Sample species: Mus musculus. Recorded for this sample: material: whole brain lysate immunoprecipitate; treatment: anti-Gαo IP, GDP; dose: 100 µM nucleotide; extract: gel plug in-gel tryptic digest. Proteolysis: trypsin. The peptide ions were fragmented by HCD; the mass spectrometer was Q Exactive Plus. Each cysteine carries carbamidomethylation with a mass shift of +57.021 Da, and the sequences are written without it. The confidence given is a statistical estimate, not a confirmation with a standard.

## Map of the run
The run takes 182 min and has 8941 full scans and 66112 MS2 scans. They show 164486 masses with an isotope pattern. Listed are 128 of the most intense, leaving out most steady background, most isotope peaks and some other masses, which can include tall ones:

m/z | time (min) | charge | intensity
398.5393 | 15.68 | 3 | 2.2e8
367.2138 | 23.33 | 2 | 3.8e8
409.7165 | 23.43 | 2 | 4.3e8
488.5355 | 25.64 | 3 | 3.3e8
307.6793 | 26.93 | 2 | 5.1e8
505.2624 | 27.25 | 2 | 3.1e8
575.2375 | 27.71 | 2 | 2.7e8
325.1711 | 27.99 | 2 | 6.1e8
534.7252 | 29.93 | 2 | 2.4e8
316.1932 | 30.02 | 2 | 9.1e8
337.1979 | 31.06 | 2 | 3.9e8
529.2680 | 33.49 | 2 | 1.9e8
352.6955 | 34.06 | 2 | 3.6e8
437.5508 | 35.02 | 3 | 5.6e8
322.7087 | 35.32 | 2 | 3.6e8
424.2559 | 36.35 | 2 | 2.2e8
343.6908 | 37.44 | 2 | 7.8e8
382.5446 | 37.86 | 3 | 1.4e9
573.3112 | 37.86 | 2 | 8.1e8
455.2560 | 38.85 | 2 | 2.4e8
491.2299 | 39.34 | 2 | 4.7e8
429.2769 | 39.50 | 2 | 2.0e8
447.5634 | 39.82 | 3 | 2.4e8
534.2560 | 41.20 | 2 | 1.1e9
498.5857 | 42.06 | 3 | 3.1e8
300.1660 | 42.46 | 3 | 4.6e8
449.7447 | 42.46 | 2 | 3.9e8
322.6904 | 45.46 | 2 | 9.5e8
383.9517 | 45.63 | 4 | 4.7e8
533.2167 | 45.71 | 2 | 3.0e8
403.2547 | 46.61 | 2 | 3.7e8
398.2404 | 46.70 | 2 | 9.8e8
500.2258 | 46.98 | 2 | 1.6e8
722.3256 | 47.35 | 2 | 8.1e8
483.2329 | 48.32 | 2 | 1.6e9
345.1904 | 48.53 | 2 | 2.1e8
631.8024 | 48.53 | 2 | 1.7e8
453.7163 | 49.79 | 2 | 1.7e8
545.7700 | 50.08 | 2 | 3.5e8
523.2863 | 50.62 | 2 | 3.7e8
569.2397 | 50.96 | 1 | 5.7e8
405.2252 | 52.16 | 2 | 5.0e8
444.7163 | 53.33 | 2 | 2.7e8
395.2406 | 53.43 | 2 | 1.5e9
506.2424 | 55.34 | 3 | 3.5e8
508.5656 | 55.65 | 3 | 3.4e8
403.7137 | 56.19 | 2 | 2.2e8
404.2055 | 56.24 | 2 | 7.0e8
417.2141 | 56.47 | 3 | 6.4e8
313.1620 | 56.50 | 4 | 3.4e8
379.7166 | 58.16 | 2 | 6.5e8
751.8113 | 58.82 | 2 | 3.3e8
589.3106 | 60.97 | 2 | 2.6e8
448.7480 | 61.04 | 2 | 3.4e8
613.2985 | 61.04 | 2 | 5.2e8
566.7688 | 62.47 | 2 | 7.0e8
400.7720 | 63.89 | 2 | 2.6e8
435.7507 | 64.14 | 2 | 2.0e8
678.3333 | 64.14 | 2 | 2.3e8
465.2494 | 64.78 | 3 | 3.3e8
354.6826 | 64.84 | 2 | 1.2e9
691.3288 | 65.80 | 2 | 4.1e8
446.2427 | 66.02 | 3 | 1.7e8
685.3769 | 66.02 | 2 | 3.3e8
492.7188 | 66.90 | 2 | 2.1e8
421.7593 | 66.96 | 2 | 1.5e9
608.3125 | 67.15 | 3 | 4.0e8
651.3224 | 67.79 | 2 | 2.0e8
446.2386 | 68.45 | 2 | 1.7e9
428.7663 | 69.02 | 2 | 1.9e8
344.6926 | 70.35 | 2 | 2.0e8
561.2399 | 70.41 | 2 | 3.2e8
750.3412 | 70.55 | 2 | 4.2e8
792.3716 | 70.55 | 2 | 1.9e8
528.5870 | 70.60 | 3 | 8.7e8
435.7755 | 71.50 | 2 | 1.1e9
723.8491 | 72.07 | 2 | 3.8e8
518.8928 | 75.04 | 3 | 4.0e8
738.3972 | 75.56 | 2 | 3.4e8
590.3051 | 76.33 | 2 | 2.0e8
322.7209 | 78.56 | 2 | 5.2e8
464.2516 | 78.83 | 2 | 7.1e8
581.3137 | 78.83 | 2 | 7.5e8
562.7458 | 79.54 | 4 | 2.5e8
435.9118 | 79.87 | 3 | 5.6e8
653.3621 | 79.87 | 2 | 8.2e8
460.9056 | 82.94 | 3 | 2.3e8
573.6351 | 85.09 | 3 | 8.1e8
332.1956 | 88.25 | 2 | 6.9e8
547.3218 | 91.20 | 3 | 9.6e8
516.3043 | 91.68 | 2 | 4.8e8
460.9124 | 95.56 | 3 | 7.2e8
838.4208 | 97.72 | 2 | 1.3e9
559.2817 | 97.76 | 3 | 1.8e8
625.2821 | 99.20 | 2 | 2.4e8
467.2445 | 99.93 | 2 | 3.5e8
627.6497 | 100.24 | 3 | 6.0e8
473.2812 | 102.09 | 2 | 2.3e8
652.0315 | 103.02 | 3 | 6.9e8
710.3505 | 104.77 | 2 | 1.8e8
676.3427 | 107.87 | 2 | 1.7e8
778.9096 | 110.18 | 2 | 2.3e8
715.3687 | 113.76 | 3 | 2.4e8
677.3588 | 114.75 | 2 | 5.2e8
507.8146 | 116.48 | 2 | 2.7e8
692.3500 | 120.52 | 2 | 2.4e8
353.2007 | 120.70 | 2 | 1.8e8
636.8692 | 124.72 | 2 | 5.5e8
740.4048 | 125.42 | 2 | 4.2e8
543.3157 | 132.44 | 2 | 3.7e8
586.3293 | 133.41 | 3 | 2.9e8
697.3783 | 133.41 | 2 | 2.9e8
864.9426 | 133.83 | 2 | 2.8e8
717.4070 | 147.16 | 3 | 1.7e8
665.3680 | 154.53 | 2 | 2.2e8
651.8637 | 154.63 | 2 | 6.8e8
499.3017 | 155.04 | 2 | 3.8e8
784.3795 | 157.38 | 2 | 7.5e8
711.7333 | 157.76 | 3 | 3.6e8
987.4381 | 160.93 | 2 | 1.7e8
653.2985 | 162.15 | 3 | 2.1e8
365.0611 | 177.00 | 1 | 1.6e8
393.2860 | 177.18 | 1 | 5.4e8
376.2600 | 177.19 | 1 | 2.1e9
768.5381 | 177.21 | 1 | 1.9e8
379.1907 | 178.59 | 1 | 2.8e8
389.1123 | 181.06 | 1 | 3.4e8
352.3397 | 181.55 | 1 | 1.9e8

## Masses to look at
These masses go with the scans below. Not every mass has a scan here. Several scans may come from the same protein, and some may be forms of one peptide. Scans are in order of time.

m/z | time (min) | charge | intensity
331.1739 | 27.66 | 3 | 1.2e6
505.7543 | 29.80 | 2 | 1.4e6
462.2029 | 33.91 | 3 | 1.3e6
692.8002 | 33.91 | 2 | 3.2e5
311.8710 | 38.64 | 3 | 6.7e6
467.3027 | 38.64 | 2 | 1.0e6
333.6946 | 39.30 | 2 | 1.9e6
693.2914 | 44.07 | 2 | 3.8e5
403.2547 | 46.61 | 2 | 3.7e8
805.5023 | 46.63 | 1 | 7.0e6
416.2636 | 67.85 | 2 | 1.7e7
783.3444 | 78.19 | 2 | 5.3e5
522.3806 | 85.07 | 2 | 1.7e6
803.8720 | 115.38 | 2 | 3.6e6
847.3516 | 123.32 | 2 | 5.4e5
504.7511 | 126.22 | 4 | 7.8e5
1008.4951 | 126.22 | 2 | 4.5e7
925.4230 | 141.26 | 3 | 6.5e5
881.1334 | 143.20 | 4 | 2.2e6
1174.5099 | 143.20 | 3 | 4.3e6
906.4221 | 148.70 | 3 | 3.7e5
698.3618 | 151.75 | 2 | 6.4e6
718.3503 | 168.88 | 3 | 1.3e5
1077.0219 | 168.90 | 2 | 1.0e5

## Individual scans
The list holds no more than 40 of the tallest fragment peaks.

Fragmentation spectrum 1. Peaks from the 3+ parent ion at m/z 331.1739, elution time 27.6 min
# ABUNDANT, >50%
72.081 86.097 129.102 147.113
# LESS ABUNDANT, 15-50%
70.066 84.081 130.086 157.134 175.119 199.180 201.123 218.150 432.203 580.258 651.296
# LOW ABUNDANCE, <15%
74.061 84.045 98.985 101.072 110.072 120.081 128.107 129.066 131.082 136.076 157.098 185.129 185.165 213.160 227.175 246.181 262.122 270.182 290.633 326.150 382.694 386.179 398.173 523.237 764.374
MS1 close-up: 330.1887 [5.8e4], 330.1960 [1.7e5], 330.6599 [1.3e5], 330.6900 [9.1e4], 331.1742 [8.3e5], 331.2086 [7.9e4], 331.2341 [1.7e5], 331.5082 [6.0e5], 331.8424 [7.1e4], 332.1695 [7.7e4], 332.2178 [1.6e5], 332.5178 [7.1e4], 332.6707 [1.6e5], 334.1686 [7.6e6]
Peaks accounted for: 72.081 is imm(V), 86.097 is imm(L/I), 101.072 is a2, 110.072 is imm(H), 129.066 is b2, 129.102 is int GV-CO, 157.098 is int GV, 157.134 is int LA-CO, 175.119 is y1, 185.129 is int LA, 185.165 is int VL-CO, 213.160 is int VL, 262.122 is y4++, 270.182 is int GVL, 290.633 is y5++, 326.150 is y6++, 382.694 is y7++, 386.179 is y3, 523.237 is y4, 580.258 is y5, 651.296 is y6, 764.374 is y7
Possible identities:
  AGVLAGHD(-h2o)NR | 85%
From: Guanine nucleotide-binding protein G(I)/G(S)/G(T) subunit beta-1 (Gnb1, P62874) (or a close relative)

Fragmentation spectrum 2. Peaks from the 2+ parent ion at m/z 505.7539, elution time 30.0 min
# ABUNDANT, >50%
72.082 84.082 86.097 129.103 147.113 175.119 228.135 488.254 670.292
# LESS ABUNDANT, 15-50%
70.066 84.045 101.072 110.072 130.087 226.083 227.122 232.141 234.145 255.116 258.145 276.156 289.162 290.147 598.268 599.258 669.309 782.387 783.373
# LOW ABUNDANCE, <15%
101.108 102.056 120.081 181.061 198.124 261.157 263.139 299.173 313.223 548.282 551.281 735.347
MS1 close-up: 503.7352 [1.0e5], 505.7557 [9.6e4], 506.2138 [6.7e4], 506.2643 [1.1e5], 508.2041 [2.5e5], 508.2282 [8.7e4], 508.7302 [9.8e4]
Against scan 1, the neutral mass is about 18.99 Da heavier. The peaks in common include scan 1's y1. Moved by the same mass: scan 1's y5 to 599.258, y6 to 670.292, y7 to 783.373.
Peaks accounted for: 72.082 is imm(V), 86.097 is imm(L/I), 101.072 is a2, 110.072 is imm(H), 175.119 is y1, 228.135 is b3, 290.147 is y2, 599.258 is y5, 670.292 is y6, 783.373 is y7
Possible identities:
  AGVLAGHDN(deam)R | 95%
From: Guanine nucleotide-binding protein G(I)/G(S)/G(T) subunit beta-1 (Gnb1, P62874) (or a close relative)

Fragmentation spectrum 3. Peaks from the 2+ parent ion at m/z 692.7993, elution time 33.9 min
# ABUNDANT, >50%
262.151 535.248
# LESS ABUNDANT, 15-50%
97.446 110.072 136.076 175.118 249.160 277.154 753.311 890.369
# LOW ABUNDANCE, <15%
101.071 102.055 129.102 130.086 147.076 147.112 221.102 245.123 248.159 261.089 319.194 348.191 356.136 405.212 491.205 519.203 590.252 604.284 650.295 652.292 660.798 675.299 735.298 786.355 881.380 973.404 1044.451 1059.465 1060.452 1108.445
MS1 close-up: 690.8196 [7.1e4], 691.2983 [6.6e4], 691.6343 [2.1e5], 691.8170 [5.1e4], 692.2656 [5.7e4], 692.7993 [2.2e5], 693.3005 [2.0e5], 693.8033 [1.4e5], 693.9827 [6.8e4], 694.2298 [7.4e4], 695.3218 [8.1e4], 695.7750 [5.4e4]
Peaks accounted for: 110.072 is imm(H), 136.076 is imm(Y), 175.118 is y1, 245.123 is y2-NH3, 249.160 is a2, 262.151 is y2, 277.154 is b2, 348.191 is b3, 356.136 is int HW(diox), 519.203 is y8++, 535.248 is y5, 660.798 is parent-CH4SO++, 735.298 is y6-H2O, 753.311 is y6, 786.355 is b6-CH4SO, 890.369 is y7, 973.404 is y8-CH4SO, 1044.451 is y9-CH4SO, 1108.445 is y9
Possible identities:
  IYAM(ox)HW(diox)GTDSR | 90%
From: Guanine nucleotide-binding protein G(I)/G(S)/G(T) subunit beta-1 (Gnb1, P62874) (or a close relative)

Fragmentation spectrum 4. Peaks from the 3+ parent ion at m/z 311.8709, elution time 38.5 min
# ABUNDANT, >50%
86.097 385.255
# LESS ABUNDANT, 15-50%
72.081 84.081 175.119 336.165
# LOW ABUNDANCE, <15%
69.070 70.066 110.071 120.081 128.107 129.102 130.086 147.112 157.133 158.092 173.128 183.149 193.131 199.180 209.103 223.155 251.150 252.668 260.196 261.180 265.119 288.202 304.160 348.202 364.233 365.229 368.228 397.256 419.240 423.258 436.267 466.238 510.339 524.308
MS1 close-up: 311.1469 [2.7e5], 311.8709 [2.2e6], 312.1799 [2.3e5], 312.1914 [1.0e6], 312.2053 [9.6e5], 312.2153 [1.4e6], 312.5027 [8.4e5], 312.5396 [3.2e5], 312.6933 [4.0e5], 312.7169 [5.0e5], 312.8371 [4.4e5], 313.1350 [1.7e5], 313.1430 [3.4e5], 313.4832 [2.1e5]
Peaks accounted for: 70.066 is imm(P), 72.081 is imm(V), 84.081 is imm(K-NH3), 86.097 is imm(L/I), 110.071 is imm(H), 158.092 is y1-NH3, 175.119 is y1, 193.131 is y3++, 209.103 is int HA, 288.202 is y2, 348.202 is b3-NH3, 365.229 is b3, 368.228 is y3-NH3, 385.255 is y3, 419.240 is b4-NH3, 436.267 is b4
Possible identities:
  KVHAIPLR | 99%
From: Guanine nucleotide-binding protein G(I)/G(S)/G(T) subunit beta-1 (Gnb1, P62874) (or a close relative)

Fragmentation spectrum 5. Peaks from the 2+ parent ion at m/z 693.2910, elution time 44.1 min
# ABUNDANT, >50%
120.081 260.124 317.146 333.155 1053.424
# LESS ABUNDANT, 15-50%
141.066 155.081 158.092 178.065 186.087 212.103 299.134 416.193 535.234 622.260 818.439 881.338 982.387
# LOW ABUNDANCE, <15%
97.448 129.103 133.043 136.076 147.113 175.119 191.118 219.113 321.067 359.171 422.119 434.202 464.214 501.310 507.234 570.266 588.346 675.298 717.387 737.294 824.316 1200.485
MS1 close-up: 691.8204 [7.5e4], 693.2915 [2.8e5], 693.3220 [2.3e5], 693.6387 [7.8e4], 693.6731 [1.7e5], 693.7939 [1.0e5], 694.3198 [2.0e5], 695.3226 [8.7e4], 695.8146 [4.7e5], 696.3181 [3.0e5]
Peaks accounted for: 120.081 is imm(F), 133.043 is imm(C(cam)), 158.092 is a2, 175.119 is y1, 186.087 is b2, 191.118 is int AF-CO, 219.113 is int AF, 317.146 is int ATGS, 333.155 is b3, 507.234 is y4, 622.260 is y5, 737.294 is y6, 824.316 is y7, 881.338 is y8, 982.387 is y9, 1053.424 is y10, 1200.485 is y11
Possible identities:
  NAFATGSDDATCR | 99%
From: Guanine nucleotide-binding protein G(I)/G(S)/G(T) subunit beta-1 (Gnb1, P62874)

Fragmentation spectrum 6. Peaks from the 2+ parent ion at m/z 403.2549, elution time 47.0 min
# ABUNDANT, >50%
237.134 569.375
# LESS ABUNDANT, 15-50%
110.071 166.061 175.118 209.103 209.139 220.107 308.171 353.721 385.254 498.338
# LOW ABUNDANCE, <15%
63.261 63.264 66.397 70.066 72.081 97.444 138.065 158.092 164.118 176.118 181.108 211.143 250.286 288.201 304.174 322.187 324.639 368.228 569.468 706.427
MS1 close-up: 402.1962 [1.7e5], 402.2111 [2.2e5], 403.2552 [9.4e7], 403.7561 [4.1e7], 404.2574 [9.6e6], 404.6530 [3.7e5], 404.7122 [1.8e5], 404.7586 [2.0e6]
Relative to scan 4, the neutral mass is about 128.10 Da lighter. The peaks in common include that scan's y1, y2 and y3. Shifted by that mass: scan 4's b3 to 237.134 (b2 here), b4 to 308.171 (b3 here).
Peaks accounted for: 70.066 is imm(P), 72.081 is imm(V), 110.071 is imm(H), 158.092 is y1-NH3, 175.118 is y1, 181.108 is int HA-CO, 209.103 is int HA, 209.139 is a2, 211.143 is int IP, 237.134 is b2, 288.201 is y2, 308.171 is b3, 322.187 is int HAI, 353.721 is y6++, 368.228 is y3-NH3, 385.254 is y3, 498.338 is y4, 569.375 is y5, 706.427 is y6
Possible identities:
  VHAIPLR | 99%
From: Guanine nucleotide-binding protein G(I)/G(S)/G(T) subunit beta-1 (Gnb1, P62874) (or a close relative)

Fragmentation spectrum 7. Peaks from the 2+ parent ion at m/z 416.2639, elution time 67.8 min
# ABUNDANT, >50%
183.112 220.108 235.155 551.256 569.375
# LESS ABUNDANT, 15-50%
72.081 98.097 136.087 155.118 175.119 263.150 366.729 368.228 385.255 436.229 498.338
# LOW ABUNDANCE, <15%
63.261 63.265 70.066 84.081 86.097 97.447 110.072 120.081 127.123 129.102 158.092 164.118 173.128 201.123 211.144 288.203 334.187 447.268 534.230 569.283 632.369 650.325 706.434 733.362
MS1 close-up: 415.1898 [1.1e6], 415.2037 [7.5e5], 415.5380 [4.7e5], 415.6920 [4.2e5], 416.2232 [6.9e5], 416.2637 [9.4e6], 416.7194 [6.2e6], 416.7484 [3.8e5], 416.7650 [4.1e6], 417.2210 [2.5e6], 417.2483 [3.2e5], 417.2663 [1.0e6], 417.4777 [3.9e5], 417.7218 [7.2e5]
Compared with scan 6, this peptide measures about 26.02 Da heavier. Recurring here: that scan's y1, y2, y3, y4, y5 and y6. Shifted by that mass: scan 6's b2 to 263.150, b3 to 334.187.
Peaks accounted for: 70.066 is imm(P), 72.081 is imm(V), 86.097 is imm(L/I), 98.097 is a1, 110.072 is imm(H), 158.092 is y1-NH3, 175.119 is y1, 211.144 is int IP, 235.155 is a2, 263.150 is b2, 288.203 is y2, 334.187 is b3, 368.228 is y3-NH3, 385.255 is y3, 447.268 is b4, 498.338 is y4, 569.375 is y5, 706.434 is y6
Possible identities:
  (+26)-VHAIPLR | 85%
From: Guanine nucleotide-binding protein G(I)/G(S)/G(T) subunit beta-1 (Gnb1, P62874) (or a close relative)

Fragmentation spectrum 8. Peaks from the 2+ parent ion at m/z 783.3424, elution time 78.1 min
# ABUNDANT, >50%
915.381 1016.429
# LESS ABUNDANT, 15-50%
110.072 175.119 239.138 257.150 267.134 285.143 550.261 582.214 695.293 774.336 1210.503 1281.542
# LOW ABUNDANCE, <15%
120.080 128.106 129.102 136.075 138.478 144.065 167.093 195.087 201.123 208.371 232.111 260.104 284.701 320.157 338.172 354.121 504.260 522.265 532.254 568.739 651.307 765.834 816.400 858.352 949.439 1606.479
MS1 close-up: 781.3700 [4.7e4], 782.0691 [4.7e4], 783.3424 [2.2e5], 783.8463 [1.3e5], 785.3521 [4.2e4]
Peaks accounted for: 110.072 is imm(H), 136.075 is imm(Y), 144.065 is a1, 167.093 is int GH-CO, 175.119 is y1, 195.087 is int GH, 201.123 is int LS, 257.150 is a2, 267.134 is b2-H2O, 285.143 is b2, 338.172 is b3-H2O, 522.265 is a5, 532.254 is b5-H2O, 550.261 is b5, 568.739 is y9-NH3++, 582.214 is y4, 651.307 is b6, 695.293 is y5, 774.336 is parent-H2O++, 858.352 is y6, 915.381 is y7, 1016.429 is y8, 1210.503 is y10, 1281.542 is y11
Possible identities:
  (ac)-ELAGHTGYLSCCR | 65%
From: Guanine nucleotide-binding protein G(I)/G(S)/G(T) subunit beta-1 (Gnb1, P62874), if the peptide is right

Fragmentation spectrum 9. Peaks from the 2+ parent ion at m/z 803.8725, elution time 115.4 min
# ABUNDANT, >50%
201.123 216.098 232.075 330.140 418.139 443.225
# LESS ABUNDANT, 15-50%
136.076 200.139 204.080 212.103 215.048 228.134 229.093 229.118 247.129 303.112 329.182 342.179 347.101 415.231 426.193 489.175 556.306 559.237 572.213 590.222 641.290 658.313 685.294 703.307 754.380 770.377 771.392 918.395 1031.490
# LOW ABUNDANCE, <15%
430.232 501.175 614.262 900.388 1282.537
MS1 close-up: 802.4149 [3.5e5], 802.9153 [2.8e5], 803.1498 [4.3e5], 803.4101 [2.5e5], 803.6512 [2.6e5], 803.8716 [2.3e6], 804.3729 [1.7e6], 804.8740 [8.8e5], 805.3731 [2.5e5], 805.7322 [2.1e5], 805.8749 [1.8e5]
Peaks accounted for: 204.080 is a2, 229.118 is y2-H2O, 232.075 is b2, 247.129 is y2, 303.112 is b3, 329.182 is int LSQ, 330.140 is int TNN, 342.179 is int NNI, 347.101 is int CAD, 418.139 is b4, 430.232 is int TLSQ, 443.225 is int ITNN, 489.175 is b5, 559.237 is y5-NH3, 572.213 is b6-H2O, 590.222 is b6, 685.294 is b7-H2O, 703.307 is b7, 900.388 is b9-H2O, 918.395 is b9, 1031.490 is b10
Possible identities:
  ACADATLSQITNNID | 99%
From: Guanine nucleotide-binding protein G(I)/G(S)/G(T) subunit beta-1 (Gnb1, P62874)

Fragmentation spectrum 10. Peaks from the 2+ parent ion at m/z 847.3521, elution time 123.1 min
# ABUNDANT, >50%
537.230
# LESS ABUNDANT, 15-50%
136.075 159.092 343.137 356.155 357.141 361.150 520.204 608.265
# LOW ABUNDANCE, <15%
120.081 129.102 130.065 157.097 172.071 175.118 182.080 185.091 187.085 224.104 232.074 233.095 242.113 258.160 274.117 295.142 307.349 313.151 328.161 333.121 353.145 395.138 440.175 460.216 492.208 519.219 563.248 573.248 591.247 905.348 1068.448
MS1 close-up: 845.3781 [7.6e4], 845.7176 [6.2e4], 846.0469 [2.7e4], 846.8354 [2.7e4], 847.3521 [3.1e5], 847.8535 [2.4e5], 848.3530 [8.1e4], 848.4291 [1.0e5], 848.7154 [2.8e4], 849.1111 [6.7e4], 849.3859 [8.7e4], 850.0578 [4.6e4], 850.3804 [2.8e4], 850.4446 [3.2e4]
Peaks accounted for: 136.075 is imm(Y), 157.097 is int PS-CO, 159.092 is imm(W), 172.071 is int GN, 182.080 is y1, 185.091 is int PS, 224.104 is int PSG-H2O, 232.074 is int CA, 233.095 is int MT, 242.113 is int PSG, 274.117 is int SW, 313.151 is int APSG, 333.121 is int TCA, 343.137 is b3-H2O, 353.145 is y3, 356.155 is int PSGN, 361.150 is b3, 395.138 is int CAY, 440.175 is y4, 460.216 is b4, 519.219 is y5-H2O, 520.204 is y5-NH3, 537.230 is y5, 573.248 is b5-H2O, 591.247 is y6-NH3, 608.265 is y6
Possible identities:
  SSWVMTCAYAPSGNY | 99%
From: Guanine nucleotide-binding protein G(I)/G(S)/G(T) subunit beta-1 (Gnb1, P62874) (or a close relative)

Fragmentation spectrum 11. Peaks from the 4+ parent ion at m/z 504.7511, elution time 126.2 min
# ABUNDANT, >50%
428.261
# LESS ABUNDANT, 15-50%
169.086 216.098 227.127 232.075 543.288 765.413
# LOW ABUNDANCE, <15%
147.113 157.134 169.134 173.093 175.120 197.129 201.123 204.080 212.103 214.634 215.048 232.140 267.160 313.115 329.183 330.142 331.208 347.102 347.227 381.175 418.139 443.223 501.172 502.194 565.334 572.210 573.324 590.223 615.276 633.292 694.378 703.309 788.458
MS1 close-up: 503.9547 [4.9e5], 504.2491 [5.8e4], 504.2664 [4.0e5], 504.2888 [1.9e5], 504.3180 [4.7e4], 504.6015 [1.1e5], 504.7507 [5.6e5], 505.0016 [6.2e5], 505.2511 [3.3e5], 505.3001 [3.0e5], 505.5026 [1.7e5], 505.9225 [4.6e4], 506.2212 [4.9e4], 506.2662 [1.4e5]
Relative to scan 9, the neutral mass is about 409.24 Da heavier. Recurring here: that scan's b2, b4, b6 and b7.
Peaks accounted for: 169.134 is int PV-CO, 173.093 is int AT, 175.120 is y1, 197.129 is int PV, 201.123 is int LS, 204.080 is a2, 214.634 is y4++, 216.098 is int SQ, 232.075 is b2, 232.140 is y2, 329.183 is int LSQ, 330.142 is int TNN, 331.208 is y3, 347.102 is int CAD, 418.139 is b4, 428.261 is y4, 443.223 is int ITNN, 543.288 is y5, 572.210 is b6-H2O, 590.223 is b6, 703.309 is b7
Possible identities:
  ACADATLSQITNNIDPVGR | 99%
From: Guanine nucleotide-binding protein G(I)/G(S)/G(T) subunit beta-1 (Gnb1, P62874)

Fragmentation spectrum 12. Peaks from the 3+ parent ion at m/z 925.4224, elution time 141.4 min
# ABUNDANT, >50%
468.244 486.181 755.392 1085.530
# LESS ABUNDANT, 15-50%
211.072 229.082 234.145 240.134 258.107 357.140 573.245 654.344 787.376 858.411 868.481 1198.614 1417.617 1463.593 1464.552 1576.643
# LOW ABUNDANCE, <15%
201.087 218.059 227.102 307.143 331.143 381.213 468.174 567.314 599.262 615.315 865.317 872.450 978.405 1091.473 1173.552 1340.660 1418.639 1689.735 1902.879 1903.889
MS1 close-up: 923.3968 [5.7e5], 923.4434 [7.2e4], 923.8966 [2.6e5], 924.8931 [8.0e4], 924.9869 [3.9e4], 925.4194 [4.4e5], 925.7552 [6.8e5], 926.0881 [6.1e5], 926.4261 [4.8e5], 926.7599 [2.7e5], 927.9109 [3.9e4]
Peaks accounted for: 201.087 is a2, 211.072 is b2-H2O, 218.059 is int CG, 229.082 is b2, 234.145 is y2, 258.107 is int QE, 331.143 is int ICG, 357.140 is b3, 381.213 is y3, 468.174 is b4-H2O, 468.244 is y4, 486.181 is b4, 567.314 is y5, 599.262 is b5, 654.344 is y6, 755.392 is y7, 868.481 is y8, 1085.530 is y10, 1198.614 is y11, 1576.643 is b13, 1689.735 is b14
Possible identities:
  (ac)-ADQELM(ox)TYSHDNIICGITSVSFSK | 80%
From: Guanine nucleotide-binding protein G(I)/G(S)/G(T) subunit beta-1 (Gnb1, P62874), if the peptide is right

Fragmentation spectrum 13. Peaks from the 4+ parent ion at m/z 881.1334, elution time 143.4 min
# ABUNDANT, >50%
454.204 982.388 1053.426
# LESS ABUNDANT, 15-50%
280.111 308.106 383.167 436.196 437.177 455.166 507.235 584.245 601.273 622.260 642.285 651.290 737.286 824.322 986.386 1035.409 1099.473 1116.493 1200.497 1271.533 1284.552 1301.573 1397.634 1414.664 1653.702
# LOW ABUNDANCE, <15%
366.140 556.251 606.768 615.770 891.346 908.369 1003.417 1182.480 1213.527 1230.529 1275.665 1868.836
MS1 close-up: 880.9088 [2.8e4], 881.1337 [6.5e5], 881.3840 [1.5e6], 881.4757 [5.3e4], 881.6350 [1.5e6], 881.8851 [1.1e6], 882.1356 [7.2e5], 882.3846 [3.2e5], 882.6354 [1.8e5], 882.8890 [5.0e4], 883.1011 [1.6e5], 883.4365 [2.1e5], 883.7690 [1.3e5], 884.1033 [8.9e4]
Compared with scan 5, the neutral mass is about 2135.94 Da heavier. Recurring here: scan 5's y4, y5, y6, y7, y9, y10 and y11.
Peaks accounted for: 280.111 is int CF-CO, 308.106 is int CF, 383.167 is int PNGN, 436.196 is y3, 454.204 is int PNGNA, 507.235 is y4, 601.273 is int PNGNAF, 606.768 is b11-H2O++, 615.770 is b11++, 622.260 is y5, 642.285 is b12-H2O++, 651.290 is b12++, 737.286 is y6, 824.322 is y7, 982.388 is y9, 986.386 is b9-NH3, 1003.417 is b9, 1035.409 is y10-H2O, 1053.426 is y10, 1099.473 is b10-NH3, 1116.493 is b10, 1182.480 is y11-H2O, 1200.497 is y11, 1213.527 is b11-NH3, 1230.529 is b11, 1271.533 is y12, 1284.552 is b12-NH3, 1301.573 is b12, 1397.634 is b13-NH3, 1414.664 is b13, 1653.702 is y16, 1868.836 is b16
Possible identities:
  QTFTGHESDINAICFFPNGNAFATGSDDATCR | 90%
From: Guanine nucleotide-binding protein G(I)/G(S)/G(T) subunit beta-1 (Gnb1, P62874)

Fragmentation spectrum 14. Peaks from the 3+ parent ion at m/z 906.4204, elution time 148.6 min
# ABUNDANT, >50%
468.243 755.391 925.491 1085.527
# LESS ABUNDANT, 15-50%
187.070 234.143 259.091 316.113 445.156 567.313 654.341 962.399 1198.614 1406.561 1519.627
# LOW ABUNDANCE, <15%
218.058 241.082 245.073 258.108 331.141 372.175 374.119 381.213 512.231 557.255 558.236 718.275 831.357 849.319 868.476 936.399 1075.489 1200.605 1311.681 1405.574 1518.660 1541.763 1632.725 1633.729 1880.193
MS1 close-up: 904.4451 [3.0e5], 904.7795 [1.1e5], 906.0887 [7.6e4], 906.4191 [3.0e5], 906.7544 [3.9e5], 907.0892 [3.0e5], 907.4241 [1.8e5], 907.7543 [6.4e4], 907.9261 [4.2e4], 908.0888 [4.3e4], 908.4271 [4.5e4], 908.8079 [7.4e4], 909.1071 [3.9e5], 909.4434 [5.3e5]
Peaks accounted for: 187.070 is b2, 218.058 is int CG, 234.143 is y2, 241.082 is int Q(deam)E-H2O, 259.091 is int Q(deam)E, 316.113 is b3, 331.141 is int ICG, 372.175 is int Q(deam)EL, 374.119 is int DQ(deam)E, 381.213 is y3, 445.156 is b4, 468.243 is y4, 558.236 is b5, 567.313 is y5, 654.341 is y6, 755.391 is y7, 868.476 is y8, 925.491 is y9, 1085.527 is y10, 1198.614 is y11, 1311.681 is y12, 1406.561 is b12, 1519.627 is b13, 1632.725 is b14, 1633.729 is b14 iso1
Possible identities:
  ADQ(deam)ELMTYSHDNIICGITSVSFSK | 99%
From: Guanine nucleotide-binding protein G(I)/G(S)/G(T) subunit beta-1 (Gnb1, P62874)

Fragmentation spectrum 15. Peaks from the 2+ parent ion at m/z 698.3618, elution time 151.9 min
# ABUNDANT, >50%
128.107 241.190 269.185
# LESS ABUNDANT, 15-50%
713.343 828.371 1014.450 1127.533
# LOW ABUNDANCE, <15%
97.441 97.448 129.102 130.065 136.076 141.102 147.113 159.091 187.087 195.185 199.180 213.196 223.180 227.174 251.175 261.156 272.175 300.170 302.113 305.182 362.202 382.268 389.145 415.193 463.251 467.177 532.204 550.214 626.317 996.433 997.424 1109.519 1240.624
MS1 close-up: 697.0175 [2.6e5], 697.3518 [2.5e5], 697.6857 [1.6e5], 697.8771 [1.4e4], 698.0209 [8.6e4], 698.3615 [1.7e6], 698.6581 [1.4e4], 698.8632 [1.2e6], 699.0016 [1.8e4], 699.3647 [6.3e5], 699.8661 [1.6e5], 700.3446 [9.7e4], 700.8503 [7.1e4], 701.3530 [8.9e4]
Peaks accounted for: 128.107 is a1, 129.102 is y1-H2O, 136.076 is imm(Y), 147.113 is y1, 159.091 is imm(W), 199.180 is int II-CO, 227.174 is int II, 241.190 is a2, 251.175 is b2-H2O, 261.156 is y2, 269.185 is b2, 272.175 is int IW-CO, 300.170 is int IW, 302.113 is int WD, 362.202 is y3, 382.268 is b3, 389.145 is int WDS, 415.193 is int IWD, 463.251 is y4, 467.177 is int DSYT, 626.317 is y5, 713.343 is y6, 828.371 is y7, 996.433 is y8-H2O, 997.424 is y8-NH3, 1014.450 is y8, 1109.519 is y9-H2O, 1127.533 is y9, 1240.624 is y10
Possible identities:
  (ac)-LIIWDSYTTNK | 75%
From: Guanine nucleotide-binding protein G(I)/G(S)/G(T) subunit beta-1 (Gnb1, P62874) (or a close relative), if the peptide is right

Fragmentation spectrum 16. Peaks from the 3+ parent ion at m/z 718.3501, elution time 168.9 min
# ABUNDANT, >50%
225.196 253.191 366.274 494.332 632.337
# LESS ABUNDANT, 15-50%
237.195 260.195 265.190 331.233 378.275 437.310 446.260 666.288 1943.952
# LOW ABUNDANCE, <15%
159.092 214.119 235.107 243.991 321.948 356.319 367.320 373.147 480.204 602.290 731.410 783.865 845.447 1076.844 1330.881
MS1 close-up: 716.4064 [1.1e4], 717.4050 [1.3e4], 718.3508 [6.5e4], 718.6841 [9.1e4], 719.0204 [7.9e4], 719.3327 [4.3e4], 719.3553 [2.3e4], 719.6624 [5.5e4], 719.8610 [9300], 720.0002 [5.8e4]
Peaks accounted for: 159.092 is imm(W), 214.119 is int NV, 225.196 is a2, 253.191 is b2, 260.195 is y2, 331.233 is y3, 366.274 is b3, 373.147 is int WDA, 437.310 is b4, 446.260 is y4, 494.332 is b5, 632.337 is y5, 731.410 is y6, 845.447 is y7
Possible identities:
  (+26)-LLLAGYDDFNCNVWDALK | 90%
From: Guanine nucleotide-binding protein G(I)/G(S)/G(T) subunit beta-1 (Gnb1, P62874)

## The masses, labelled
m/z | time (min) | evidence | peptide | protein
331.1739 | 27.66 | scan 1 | AGVLAGHD(-h2o)NR | Gnb1 (or a close relative)
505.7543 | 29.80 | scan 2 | AGVLAGHDN(deam)R | Gnb1 (or a close relative)
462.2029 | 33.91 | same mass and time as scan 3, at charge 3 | IYAM(ox)HW(diox)GTDSR | Gnb1 (or a close relative)
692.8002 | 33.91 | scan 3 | IYAM(ox)HW(diox)GTDSR | Gnb1 (or a close relative)
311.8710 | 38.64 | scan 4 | KVHAIPLR | Gnb1 (or a close relative)
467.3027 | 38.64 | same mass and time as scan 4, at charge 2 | KVHAIPLR | Gnb1 (or a close relative)
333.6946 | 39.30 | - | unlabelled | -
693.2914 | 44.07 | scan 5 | NAFATGSDDATCR | Gnb1
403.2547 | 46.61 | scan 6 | VHAIPLR | Gnb1 (or a close relative)
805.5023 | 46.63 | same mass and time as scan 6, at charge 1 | VHAIPLR | Gnb1 (or a close relative)
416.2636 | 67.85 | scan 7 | (+26)-VHAIPLR | Gnb1 (or a close relative)
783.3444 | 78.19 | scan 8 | (ac)-ELAGHTGYLSCCR (uncertain) | Gnb1, if the peptide is right
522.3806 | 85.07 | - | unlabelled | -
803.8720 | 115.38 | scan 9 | ACADATLSQITNNID | Gnb1
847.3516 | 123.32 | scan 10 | SSWVMTCAYAPSGNY | Gnb1 (or a close relative)
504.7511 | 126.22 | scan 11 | ACADATLSQITNNIDPVGR | Gnb1
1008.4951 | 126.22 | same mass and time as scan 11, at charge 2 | ACADATLSQITNNIDPVGR | Gnb1
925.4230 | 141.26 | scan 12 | (ac)-ADQELM(ox)TYSHDNIICGITSVSFSK (uncertain) | Gnb1, if the peptide is right
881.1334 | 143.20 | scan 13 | QTFTGHESDINAICFFPNGNAFATGSDDATCR | Gnb1
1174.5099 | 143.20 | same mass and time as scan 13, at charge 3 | QTFTGHESDINAICFFPNGNAFATGSDDATCR | Gnb1
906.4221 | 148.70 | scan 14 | ADQ(deam)ELMTYSHDNIICGITSVSFSK | Gnb1
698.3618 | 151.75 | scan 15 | (ac)-LIIWDSYTTNK (uncertain) | Gnb1 (or a close relative), if the peptide is right
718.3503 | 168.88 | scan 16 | (+26)-LLLAGYDDFNCNVWDALK | Gnb1
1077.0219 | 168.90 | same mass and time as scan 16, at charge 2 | (+26)-LLLAGYDDFNCNVWDALK | Gnb1

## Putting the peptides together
- Scans 1, 2, 3, 4, 5, 6, 7, 9, 10, 11, 13, 14 and 16: 11 peptides of Guanine nucleotide-binding protein G(I)/G(S)/G(T) subunit beta-1 (Gnb1, P62874). These scans cover residues 24-42, 58-68, 89-111, 220-251, 257-280, 284-301 and 305-314 of its 340 residues. 5 of the peptides could also come from a close relative. Scans 8, 12 and 15 may belong here too.